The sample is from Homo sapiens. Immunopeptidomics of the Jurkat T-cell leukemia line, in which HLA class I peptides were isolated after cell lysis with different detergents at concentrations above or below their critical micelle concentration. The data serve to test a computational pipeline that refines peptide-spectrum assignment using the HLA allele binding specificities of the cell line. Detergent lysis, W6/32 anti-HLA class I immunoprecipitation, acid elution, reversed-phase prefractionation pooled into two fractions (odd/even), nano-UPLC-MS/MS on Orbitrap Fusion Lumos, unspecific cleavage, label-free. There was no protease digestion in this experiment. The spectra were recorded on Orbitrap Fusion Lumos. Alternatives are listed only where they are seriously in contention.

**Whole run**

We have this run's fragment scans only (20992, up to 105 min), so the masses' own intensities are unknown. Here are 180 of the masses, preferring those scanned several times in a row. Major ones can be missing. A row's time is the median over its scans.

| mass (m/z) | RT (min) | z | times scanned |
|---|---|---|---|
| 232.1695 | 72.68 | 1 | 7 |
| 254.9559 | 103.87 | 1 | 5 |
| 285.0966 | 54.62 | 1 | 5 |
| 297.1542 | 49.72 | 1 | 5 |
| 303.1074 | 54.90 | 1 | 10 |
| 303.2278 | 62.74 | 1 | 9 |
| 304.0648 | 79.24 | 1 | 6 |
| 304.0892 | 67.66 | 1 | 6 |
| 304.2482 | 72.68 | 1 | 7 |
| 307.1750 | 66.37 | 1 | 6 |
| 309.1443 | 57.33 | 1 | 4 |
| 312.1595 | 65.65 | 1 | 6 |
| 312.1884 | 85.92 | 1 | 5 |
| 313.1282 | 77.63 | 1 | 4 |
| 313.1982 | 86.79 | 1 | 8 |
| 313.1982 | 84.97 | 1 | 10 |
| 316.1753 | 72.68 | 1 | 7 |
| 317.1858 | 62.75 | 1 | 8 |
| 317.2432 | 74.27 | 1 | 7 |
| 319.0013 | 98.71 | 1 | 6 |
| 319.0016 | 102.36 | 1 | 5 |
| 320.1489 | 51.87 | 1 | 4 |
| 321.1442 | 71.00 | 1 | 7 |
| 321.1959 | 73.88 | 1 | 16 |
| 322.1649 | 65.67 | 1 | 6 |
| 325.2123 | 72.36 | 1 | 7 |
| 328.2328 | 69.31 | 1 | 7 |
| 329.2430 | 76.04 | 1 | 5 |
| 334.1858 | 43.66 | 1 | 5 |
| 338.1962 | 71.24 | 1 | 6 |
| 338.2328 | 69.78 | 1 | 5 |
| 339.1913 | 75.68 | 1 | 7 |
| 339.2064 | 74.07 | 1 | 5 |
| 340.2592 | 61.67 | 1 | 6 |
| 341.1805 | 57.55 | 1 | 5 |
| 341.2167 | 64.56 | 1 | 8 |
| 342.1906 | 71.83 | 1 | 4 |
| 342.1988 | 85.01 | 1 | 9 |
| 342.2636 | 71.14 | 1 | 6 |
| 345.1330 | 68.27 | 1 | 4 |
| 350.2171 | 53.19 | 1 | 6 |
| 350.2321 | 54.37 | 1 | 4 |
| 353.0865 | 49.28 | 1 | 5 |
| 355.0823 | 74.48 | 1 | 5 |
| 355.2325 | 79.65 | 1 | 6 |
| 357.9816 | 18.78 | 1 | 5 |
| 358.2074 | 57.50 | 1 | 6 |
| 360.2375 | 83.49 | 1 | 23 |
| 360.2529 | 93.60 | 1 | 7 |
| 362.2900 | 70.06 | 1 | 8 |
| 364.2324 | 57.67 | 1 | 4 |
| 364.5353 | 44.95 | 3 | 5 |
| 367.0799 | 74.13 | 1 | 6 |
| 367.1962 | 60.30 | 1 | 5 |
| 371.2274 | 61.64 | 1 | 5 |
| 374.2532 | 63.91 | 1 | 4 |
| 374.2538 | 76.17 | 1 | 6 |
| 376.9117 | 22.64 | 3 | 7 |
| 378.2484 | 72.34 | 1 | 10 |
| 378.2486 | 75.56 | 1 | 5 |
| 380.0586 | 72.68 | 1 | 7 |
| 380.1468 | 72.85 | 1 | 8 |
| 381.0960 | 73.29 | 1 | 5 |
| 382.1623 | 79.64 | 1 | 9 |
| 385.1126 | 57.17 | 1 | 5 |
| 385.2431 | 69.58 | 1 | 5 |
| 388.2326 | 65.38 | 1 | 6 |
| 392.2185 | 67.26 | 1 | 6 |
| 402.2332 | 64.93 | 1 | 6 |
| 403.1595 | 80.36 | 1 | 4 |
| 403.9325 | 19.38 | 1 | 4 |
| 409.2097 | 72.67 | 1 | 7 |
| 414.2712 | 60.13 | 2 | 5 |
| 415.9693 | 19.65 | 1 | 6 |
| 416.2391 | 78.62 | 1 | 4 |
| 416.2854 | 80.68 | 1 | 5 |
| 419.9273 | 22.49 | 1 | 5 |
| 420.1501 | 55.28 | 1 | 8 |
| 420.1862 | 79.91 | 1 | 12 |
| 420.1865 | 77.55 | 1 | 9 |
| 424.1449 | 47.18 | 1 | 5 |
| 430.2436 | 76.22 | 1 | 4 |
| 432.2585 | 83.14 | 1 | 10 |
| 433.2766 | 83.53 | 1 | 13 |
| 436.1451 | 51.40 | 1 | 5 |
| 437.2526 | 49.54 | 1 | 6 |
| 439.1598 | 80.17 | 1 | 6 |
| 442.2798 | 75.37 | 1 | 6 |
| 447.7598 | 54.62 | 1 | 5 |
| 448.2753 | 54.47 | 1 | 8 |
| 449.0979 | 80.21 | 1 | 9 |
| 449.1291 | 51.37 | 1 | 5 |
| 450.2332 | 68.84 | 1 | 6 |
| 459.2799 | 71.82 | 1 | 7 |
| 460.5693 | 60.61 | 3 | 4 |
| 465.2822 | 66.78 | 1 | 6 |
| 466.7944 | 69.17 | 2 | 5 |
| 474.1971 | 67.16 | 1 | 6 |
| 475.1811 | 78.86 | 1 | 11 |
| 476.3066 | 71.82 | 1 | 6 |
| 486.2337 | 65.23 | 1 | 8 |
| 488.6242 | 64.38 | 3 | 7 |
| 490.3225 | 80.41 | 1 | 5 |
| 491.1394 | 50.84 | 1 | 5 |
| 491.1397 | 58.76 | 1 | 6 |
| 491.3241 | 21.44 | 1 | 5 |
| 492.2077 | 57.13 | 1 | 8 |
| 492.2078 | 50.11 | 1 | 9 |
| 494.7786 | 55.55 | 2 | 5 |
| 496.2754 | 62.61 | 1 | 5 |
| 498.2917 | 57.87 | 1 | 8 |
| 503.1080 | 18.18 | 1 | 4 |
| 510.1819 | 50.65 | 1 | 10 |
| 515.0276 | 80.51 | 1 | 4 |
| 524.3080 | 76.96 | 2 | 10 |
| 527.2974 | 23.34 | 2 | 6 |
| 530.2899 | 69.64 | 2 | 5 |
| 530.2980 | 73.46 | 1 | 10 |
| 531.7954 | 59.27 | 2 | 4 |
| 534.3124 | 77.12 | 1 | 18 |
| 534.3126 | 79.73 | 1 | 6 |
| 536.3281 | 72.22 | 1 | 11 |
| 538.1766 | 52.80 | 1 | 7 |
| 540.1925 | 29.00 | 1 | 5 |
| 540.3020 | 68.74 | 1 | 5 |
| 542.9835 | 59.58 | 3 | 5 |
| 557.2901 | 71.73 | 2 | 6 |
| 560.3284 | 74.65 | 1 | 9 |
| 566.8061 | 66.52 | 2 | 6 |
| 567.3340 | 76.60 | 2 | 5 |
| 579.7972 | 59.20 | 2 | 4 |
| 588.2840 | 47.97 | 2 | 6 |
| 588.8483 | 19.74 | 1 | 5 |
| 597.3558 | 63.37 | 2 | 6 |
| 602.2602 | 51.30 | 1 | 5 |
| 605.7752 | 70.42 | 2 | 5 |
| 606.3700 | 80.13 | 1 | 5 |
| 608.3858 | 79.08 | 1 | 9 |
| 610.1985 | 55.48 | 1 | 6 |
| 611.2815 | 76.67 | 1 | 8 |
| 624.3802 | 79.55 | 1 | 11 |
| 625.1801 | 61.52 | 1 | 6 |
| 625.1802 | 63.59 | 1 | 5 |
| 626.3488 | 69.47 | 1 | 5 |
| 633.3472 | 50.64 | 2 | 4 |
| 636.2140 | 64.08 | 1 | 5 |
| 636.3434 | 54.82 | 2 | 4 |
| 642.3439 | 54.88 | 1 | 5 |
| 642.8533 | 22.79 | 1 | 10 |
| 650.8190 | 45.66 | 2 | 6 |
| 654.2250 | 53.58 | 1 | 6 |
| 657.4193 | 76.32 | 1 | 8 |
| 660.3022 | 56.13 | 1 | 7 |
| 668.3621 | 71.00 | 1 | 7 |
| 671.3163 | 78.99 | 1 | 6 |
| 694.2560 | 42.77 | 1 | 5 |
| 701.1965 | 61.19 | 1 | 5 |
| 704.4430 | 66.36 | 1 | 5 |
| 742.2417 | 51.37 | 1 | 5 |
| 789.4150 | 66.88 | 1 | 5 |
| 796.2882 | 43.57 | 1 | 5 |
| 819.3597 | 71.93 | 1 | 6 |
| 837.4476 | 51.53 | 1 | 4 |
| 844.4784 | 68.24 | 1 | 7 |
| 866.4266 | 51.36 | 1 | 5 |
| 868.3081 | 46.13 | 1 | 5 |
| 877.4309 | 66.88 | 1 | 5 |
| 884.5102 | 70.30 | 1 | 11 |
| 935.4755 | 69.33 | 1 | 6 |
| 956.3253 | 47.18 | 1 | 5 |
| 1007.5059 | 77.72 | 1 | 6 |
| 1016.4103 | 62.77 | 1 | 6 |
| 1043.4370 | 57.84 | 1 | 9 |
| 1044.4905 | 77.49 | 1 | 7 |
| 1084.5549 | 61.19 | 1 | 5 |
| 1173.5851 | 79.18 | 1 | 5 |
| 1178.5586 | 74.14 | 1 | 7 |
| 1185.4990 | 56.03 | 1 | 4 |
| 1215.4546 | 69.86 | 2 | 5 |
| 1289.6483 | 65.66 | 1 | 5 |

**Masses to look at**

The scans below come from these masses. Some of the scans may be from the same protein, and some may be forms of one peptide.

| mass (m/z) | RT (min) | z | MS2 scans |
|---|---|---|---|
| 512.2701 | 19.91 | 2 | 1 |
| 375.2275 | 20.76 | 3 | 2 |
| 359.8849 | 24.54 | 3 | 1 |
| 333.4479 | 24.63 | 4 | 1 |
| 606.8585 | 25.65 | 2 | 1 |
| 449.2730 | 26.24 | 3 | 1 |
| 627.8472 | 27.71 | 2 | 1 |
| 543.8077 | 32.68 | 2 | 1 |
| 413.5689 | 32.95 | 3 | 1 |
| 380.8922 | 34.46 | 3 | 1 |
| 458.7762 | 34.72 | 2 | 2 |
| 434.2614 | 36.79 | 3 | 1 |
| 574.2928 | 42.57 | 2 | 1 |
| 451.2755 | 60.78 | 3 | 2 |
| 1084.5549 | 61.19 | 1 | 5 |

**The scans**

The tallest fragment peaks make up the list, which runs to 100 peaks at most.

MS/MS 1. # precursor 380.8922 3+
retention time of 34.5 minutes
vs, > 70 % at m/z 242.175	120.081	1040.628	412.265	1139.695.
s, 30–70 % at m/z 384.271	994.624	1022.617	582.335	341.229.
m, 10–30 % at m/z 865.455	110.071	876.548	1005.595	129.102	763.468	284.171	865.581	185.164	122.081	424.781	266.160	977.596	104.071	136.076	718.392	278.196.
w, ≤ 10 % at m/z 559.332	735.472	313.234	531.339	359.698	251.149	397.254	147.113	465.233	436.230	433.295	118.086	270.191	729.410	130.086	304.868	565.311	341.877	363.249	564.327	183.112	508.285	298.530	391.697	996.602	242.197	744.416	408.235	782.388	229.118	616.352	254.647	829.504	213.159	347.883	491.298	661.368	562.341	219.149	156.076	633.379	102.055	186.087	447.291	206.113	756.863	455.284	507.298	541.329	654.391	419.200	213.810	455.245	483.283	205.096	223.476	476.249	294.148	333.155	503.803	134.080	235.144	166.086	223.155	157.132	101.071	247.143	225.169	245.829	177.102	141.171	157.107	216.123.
Peptide: RLAAFGQLHK
ID confidence: 0.99
Identified fragments:
immonium F 120.081
b(4) 412.265
a(4) 384.271
y(5) 582.335
b(3) 341.229
immonium H 110.071
y(1)-H2O 129.102
y(2) 284.171
y(2)-H2O 266.160
b(5) 559.332
a(3) 313.234
a(5) 531.339
y(3) 397.254
y(1) 147.113
int GQLH 436.230
b(2) 270.191
y(6) 729.410
y(1)-NH3 130.086
y(5)-NH3 565.311
y(4)-NH3 508.285
a(2) 242.197
b(7) 744.416
b(6) 616.352
y(4)-NH3^2+ 254.647
b(5)-H2O 541.329
int FGQ 333.155
immonium Q 101.071

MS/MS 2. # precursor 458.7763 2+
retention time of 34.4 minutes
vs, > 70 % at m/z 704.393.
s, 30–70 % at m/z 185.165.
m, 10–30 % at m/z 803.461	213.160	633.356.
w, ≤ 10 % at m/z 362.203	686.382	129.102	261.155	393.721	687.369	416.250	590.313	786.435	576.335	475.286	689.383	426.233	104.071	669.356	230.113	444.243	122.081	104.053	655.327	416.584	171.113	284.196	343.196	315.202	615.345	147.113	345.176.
Peptide: IVAGTLTNK
ID confidence: 0.99
Identified fragments:
y(7) 704.393
a(2) 185.165
y(8) 803.461
b(2) 213.160
y(6) 633.356
y(3) 362.203
y(7)-H2O 686.382
y(1)-H2O 129.102
y(2) 261.155
y(8)-NH3^2+ 393.721
y(7)-NH3 687.369
y(8)-NH3 786.435
y(5) 576.335
y(4) 475.286
int AGT 230.113
int VA 171.113
b(3) 284.196
int AGTL 343.196
y(6)-H2O 615.345
y(1) 147.113
y(3)-NH3 345.176

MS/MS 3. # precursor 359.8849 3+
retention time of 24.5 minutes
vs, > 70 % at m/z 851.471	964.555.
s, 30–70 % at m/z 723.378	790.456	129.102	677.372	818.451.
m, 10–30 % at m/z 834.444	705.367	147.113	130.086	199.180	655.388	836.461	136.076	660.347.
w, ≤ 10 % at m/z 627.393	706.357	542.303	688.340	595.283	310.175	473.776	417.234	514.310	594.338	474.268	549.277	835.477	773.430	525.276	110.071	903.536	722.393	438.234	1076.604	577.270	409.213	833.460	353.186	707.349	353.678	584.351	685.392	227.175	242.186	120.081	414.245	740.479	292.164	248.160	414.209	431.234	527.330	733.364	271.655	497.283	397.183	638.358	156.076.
Peptide: ILKERGAYK
ID confidence: 0.99
Identified fragments:
y(7) 851.471
y(8) 964.555
y(6) 723.378
y(1)-H2O 129.102
y(7)-NH3 834.444
y(6)-H2O 705.367
y(1) 147.113
y(1)-NH3 130.086
a(2) 199.180
immonium Y 136.076
y(2) 310.175
y(8)-H2O^2+ 473.776
y(7)-H2O^2+ 417.234
y(5) 594.338
y(8)-NH3^2+ 474.268
y(4) 438.234
y(7)-H2O 833.460
y(6)-H2O^2+ 353.186
y(6)-NH3^2+ 353.678
b(2) 227.175
int LK 242.186
int KER 414.245
y(2)-H2O 292.164
int ERGA 414.209
int LKER 527.330

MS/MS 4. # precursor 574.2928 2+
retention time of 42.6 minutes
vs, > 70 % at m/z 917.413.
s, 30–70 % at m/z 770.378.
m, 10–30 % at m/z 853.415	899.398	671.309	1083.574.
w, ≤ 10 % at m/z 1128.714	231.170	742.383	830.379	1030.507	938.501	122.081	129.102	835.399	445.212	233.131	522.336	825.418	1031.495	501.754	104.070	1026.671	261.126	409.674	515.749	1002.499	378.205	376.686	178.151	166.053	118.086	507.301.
Peptide: SPRQSDVM[Oxidation]IV
ID confidence: 0.90
Identified fragments:
b(8) 917.413
b(7) 770.378
b(8)-CH4SO 853.415
b(8)-H2O 899.398
b(6) 671.309
y(2) 231.170
a(7) 742.383
int M[Oxidation]I-CO 233.131
int M[Oxidation]I 261.126
b(9)^2+ 515.749
y(3) 378.205
b(7)-H2O^2+ 376.686
y(1) 118.086

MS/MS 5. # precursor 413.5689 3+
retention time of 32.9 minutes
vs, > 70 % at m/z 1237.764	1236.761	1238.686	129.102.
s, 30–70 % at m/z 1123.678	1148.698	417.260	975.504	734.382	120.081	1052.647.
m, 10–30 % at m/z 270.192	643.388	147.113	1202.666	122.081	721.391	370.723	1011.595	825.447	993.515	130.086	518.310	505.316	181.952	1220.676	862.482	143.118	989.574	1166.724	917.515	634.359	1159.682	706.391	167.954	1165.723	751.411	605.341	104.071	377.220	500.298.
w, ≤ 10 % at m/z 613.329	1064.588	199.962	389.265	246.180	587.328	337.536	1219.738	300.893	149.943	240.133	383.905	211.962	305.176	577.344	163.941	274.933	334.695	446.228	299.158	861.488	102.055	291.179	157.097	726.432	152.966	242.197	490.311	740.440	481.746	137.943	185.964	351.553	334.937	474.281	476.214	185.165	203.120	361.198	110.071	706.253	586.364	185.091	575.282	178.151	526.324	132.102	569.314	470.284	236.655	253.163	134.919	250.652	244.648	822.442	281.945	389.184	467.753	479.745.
Peptide: RLFTSEKMVK
ID confidence: 0.99
Identified fragments:
p 1238.686
y(1)-H2O 129.102
b(3) 417.260
b(8)-H2O 975.504
b(6) 734.382
immonium F 120.081
b(2) 270.192
y(1) 147.113
y(6) 721.391
b(8) 993.515
y(1)-NH3 130.086
b(4) 518.310
y(4) 505.316
b(7) 862.482
y(5) 634.359
a(6) 706.391
b(5) 605.341
y(3) 377.220
b(4)-H2O 500.298
y(9)-H2O 1064.588
a(3) 389.265
y(2) 246.180
b(5)-H2O 587.328
a(5) 577.344
immonium E 102.055
a(2) 242.197
a(4) 490.311
int SEKM 476.214
y(6)^2+ 361.198
y(4)^2+ 253.163
b(4)-H2O^2+ 250.652
y(4)-NH3^2+ 244.648
y(7) 822.442
int EKM 389.184

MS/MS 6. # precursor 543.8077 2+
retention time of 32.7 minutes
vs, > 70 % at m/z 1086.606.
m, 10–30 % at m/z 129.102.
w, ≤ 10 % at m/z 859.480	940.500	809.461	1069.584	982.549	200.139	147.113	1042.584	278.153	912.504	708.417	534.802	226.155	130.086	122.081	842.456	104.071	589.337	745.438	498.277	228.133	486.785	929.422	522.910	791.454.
Peptide: NINRPLTMK
ID confidence: 0.99
Identified fragments:
p 1086.606
y(1)-H2O 129.102
y(7) 859.480
b(8) 940.500
b(7) 809.461
a(2) 200.139
y(1) 147.113
y(2) 278.153
a(8) 912.504
b(6) 708.417
p-H2O^2+ 534.802
y(1)-NH3 130.086
y(7)-NH3 842.456
y(5) 589.337
y(6) 745.438
b(4) 498.277
b(2) 228.133
y(8)^2+ 486.785
b(7)-H2O 791.454

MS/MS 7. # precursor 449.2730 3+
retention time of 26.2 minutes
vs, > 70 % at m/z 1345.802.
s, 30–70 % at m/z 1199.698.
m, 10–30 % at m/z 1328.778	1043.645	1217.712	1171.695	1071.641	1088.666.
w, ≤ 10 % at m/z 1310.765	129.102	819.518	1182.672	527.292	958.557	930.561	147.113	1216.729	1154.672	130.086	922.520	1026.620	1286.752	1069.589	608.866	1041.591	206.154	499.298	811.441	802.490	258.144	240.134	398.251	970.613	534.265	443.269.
Peptide: RLQEKRFIQK
ID confidence: 0.99
Identified fragments:
p 1345.802
b(9) 1199.698
a(8) 1043.645
y(9)-H2O 1171.695
b(8) 1071.641
y(1)-H2O 129.102
y(6) 819.518
b(9)-NH3 1182.672
b(4) 527.292
b(7) 958.557
a(7) 930.561
y(1) 147.113
y(1)-NH3 130.086
a(4) 499.298
y(6)-NH3 802.490
y(2)-NH3 258.144
b(3) 398.251
p-H2O^3+ 443.269

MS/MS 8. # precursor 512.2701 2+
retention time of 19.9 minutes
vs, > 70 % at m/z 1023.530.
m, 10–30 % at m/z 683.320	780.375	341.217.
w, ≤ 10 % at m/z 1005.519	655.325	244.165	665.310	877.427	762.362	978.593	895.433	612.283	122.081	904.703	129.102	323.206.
Peptide: GSRHSSAPPK
ID confidence: 0.90
Identified fragments:
p 1023.530
b(7) 683.320
b(8) 780.375
y(3) 341.217
a(7) 655.325
y(2) 244.165
b(7)-H2O 665.310
b(9) 877.427
b(8)-H2O 762.362
b(6) 612.283
y(1)-H2O 129.102
y(3)-H2O 323.206

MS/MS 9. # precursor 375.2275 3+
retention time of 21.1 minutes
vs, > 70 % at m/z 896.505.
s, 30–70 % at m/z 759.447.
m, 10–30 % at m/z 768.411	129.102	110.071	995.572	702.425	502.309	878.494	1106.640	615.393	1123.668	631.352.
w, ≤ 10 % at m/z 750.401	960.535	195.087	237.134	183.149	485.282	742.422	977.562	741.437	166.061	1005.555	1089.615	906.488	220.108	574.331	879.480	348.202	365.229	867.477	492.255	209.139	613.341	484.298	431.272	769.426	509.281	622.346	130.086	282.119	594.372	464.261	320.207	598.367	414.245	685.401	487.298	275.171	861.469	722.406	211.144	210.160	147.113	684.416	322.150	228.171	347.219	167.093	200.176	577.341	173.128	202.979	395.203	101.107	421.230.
Peptide: KVHGSLARAGK
ID confidence: 0.99
Identified fragments:
y(9) 896.505
y(8) 759.447
y(1)-H2O 129.102
immonium H 110.071
y(10) 995.572
y(7) 702.425
y(5) 502.309
y(9)-H2O 878.494
y(6) 615.393
p 1123.668
b(10)-NH3 960.535
int HG 195.087
int VH 237.134
y(5)-NH3 485.282
y(8)-NH3 742.422
b(10) 977.562
y(8)-H2O 741.437
y(9)-NH3 879.480
b(3)-NH3 348.202
b(3) 365.229
b(5)-NH3 492.255
int VH-CO 209.139
y(4) 431.272
b(5) 509.281
y(1)-NH3 130.086
int HGS 282.119
y(6)-NH3 598.367
y(4)-NH3 414.245
y(7)-NH3 685.401
y(3) 275.171
b(2)-NH3 211.144
b(2)-H2O 210.160
y(1) 147.113
y(7)-H2O 684.416
b(2) 228.171
b(3)-H2O 347.219
int HG-CO 167.093
a(2) 200.176
int HGSL 395.203
a(1) 101.107

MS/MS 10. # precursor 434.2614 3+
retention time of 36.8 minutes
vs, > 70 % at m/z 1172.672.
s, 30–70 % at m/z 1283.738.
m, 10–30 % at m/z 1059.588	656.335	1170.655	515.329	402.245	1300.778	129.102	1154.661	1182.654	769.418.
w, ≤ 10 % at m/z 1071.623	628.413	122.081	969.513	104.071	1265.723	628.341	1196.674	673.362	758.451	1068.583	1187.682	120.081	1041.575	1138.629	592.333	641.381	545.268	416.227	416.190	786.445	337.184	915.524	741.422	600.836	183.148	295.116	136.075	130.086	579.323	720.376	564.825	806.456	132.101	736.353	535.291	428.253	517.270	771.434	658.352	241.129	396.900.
Peptide: KTRTGELINRL
ID confidence: 0.99
Identified fragments:
y(10) 1172.672
b(6)-NH3 656.335
y(4) 515.329
y(3) 402.245
y(10)-H2O 1154.661
b(7)-NH3 769.418
y(9) 1071.623
y(5) 628.413
b(6) 673.362
a(7) 758.451
int TRTG 416.227
b(7) 786.445
b(6)^2+ 337.184
y(8) 915.524
y(1) 132.101
p-H2O^3+ 428.253

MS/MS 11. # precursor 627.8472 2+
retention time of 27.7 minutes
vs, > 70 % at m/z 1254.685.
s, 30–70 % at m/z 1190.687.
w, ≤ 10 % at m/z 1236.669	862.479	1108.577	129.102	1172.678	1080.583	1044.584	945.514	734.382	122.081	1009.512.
Against scan 5, the neutral mass is about 15.99 Da heavier. Shared peaks include that scan's b(6) and b(7). Moved by the same mass: that scan's b(8) to 1009.512.
Peptide: RLFTSEKM[Oxidation]VK
ID confidence: 0.90
Identified fragments:
p 1254.685
b(7) 862.479
b(9) 1108.577
y(1)-H2O 129.102
y(9)-H2O 1080.583
b(9)-CH4SO 1044.584
b(8)-CH4SO 945.514
b(6) 734.382
b(8) 1009.512

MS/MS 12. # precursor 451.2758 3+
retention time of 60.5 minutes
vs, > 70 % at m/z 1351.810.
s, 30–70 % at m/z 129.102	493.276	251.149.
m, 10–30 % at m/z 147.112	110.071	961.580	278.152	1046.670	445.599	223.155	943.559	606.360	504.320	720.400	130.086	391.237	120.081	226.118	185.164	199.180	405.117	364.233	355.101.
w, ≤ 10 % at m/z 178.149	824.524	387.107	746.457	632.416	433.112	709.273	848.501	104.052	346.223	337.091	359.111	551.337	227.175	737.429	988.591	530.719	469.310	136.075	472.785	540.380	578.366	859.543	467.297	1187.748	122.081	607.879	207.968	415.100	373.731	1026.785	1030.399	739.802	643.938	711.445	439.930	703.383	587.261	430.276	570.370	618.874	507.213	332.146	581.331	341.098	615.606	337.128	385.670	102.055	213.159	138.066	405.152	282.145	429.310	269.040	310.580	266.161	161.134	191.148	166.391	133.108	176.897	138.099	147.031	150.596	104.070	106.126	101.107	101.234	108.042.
Peptide: HLLELNKLIMK
ID confidence: 0.99
Identified fragments:
p 1351.810
y(1)-H2O 129.102
b(4) 493.276
b(2) 251.149
y(1) 147.112
immonium H 110.071
b(8) 961.580
y(2) 278.152
p-NH3^3+ 445.599
a(2) 223.155
b(5) 606.360
y(4) 504.320
b(6) 720.400
y(1)-NH3 130.086
y(3) 391.237
int LL-CO 199.180
b(3) 364.233
y(6) 746.457
y(5) 632.416
b(7) 848.501
immonium M 104.052
b(3)-H2O 346.223
y(9)^2+ 551.337
int LL 227.175
y(8) 988.591
int LNKL 469.310
b(8)-NH3^2+ 472.785
a(5) 578.366
y(7) 859.543
y(10)^2+ 607.879
y(6)^2+ 373.731
y(7)^2+ 430.276
immonium E 102.055
immonium K 101.107

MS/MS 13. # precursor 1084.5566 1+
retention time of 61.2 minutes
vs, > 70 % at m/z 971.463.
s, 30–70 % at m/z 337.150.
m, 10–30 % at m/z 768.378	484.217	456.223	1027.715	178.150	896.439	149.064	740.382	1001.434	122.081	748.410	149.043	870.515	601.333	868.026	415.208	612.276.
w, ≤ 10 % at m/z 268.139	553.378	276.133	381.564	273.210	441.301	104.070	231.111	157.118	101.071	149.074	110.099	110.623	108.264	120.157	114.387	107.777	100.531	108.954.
Peptide: [Gln->pyro-Glu]-QPQFQRQGL
ID confidence: 0.99
Identified fragments:
b(3) 337.150
b(6) 768.378
b(4) 484.217
a(4) 456.223
b(7) 896.439
a(6) 740.382
y(6) 748.410
y(5) 601.333
b(5) 612.276
immonium Q 101.071

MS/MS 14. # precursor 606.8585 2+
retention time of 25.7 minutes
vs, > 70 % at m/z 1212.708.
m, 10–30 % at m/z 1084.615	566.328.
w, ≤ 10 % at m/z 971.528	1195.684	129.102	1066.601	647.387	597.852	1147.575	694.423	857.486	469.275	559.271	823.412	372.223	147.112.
Peptide: KLNYKPPPQK
ID confidence: 0.99
Identified fragments:
p 1212.708
y(9) 1084.615
y(5) 566.328
y(8) 971.528
y(1)-H2O 129.102
b(9) 1066.601
b(5) 647.387
p-H2O^2+ 597.852
y(6) 694.423
y(7) 857.486
y(4) 469.275
y(3) 372.223
y(1) 147.112

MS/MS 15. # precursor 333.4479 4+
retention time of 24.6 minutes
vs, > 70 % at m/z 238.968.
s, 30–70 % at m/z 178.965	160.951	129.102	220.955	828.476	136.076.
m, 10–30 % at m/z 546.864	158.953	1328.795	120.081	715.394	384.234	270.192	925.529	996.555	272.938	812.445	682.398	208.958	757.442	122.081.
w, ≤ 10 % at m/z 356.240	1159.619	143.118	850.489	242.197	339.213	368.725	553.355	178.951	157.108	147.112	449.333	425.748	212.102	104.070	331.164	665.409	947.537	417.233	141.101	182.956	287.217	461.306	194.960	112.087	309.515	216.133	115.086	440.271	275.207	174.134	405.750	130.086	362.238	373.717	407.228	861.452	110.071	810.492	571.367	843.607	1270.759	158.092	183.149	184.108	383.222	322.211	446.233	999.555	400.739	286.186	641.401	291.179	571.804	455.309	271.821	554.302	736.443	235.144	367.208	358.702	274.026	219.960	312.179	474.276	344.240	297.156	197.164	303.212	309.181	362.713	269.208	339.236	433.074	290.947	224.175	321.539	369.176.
Peptide: RLNPNASRKKF
ID confidence: 0.90
Identified fragments:
immonium F 120.081
b(3) 384.234
b(2) 270.192
a(3) 356.240
y(7) 850.489
a(2) 242.197
y(6)^2+ 368.725
y(7)^2+ 425.748
y(5) 665.409
y(8) 947.537
y(7)-NH3^2+ 417.233
immonium R-NH3 112.087
b(3)-NH3^2+ 184.108
y(6) 736.443
b(3)-NH3 367.208
y(8)^2+ 474.276

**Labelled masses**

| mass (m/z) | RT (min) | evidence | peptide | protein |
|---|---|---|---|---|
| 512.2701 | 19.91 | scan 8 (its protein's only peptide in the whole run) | GSRHSSAPPK | SUPT16H (rests on one peptide) |
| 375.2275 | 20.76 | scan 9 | KVHGSLARAGK | FAU |
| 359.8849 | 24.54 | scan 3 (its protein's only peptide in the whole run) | ILKERGAYK | PRPSAP1 (rests on one peptide) |
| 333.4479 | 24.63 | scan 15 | RLNPNASRKKF | NOB1 |
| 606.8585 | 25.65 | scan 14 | KLNYKPPPQK | ARHGDIB |
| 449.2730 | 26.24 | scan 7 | RLQEKRFIQK | ASPM |
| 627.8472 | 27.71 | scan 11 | RLFTSEKM[Oxidation]VK | ASPM |
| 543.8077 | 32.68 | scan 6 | NINRPLTMK | GATA3 |
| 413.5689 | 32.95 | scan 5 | RLFTSEKMVK | ASPM |
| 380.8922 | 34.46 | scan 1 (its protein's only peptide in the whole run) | RLAAFGQLHK | ILF3 (rests on one peptide) |
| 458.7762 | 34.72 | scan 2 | IVAGTLTNK | NDUFS7 |
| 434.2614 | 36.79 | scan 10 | KTRTGELINRL | ABCB10 |
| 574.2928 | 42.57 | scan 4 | SPRQSDVM[Oxidation]IV | NDUFS7 |
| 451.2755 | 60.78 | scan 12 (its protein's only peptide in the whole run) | HLLELNKLIMK | CENPH (rests on one peptide) |
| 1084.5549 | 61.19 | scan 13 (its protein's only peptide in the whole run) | [Gln->pyro-Glu]-QPQFQRQGL | MED12 (rests on one peptide) |

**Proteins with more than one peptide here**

- Scans 2 and 4: 2 peptides of NADH dehydrogenase [ubiquinone] iron-sulfur protein 7, mitochondrial (NDUFS7, O75251). These scans cover residues 113-129 of its 213 residues.
- Scans 5, 7 and 11: 2 peptides of Abnormal spindle-like microcephaly-associated protein (ASPM, Q8IZT6). These scans cover residues 771-780 and 3154-3163 of its 3477 residues.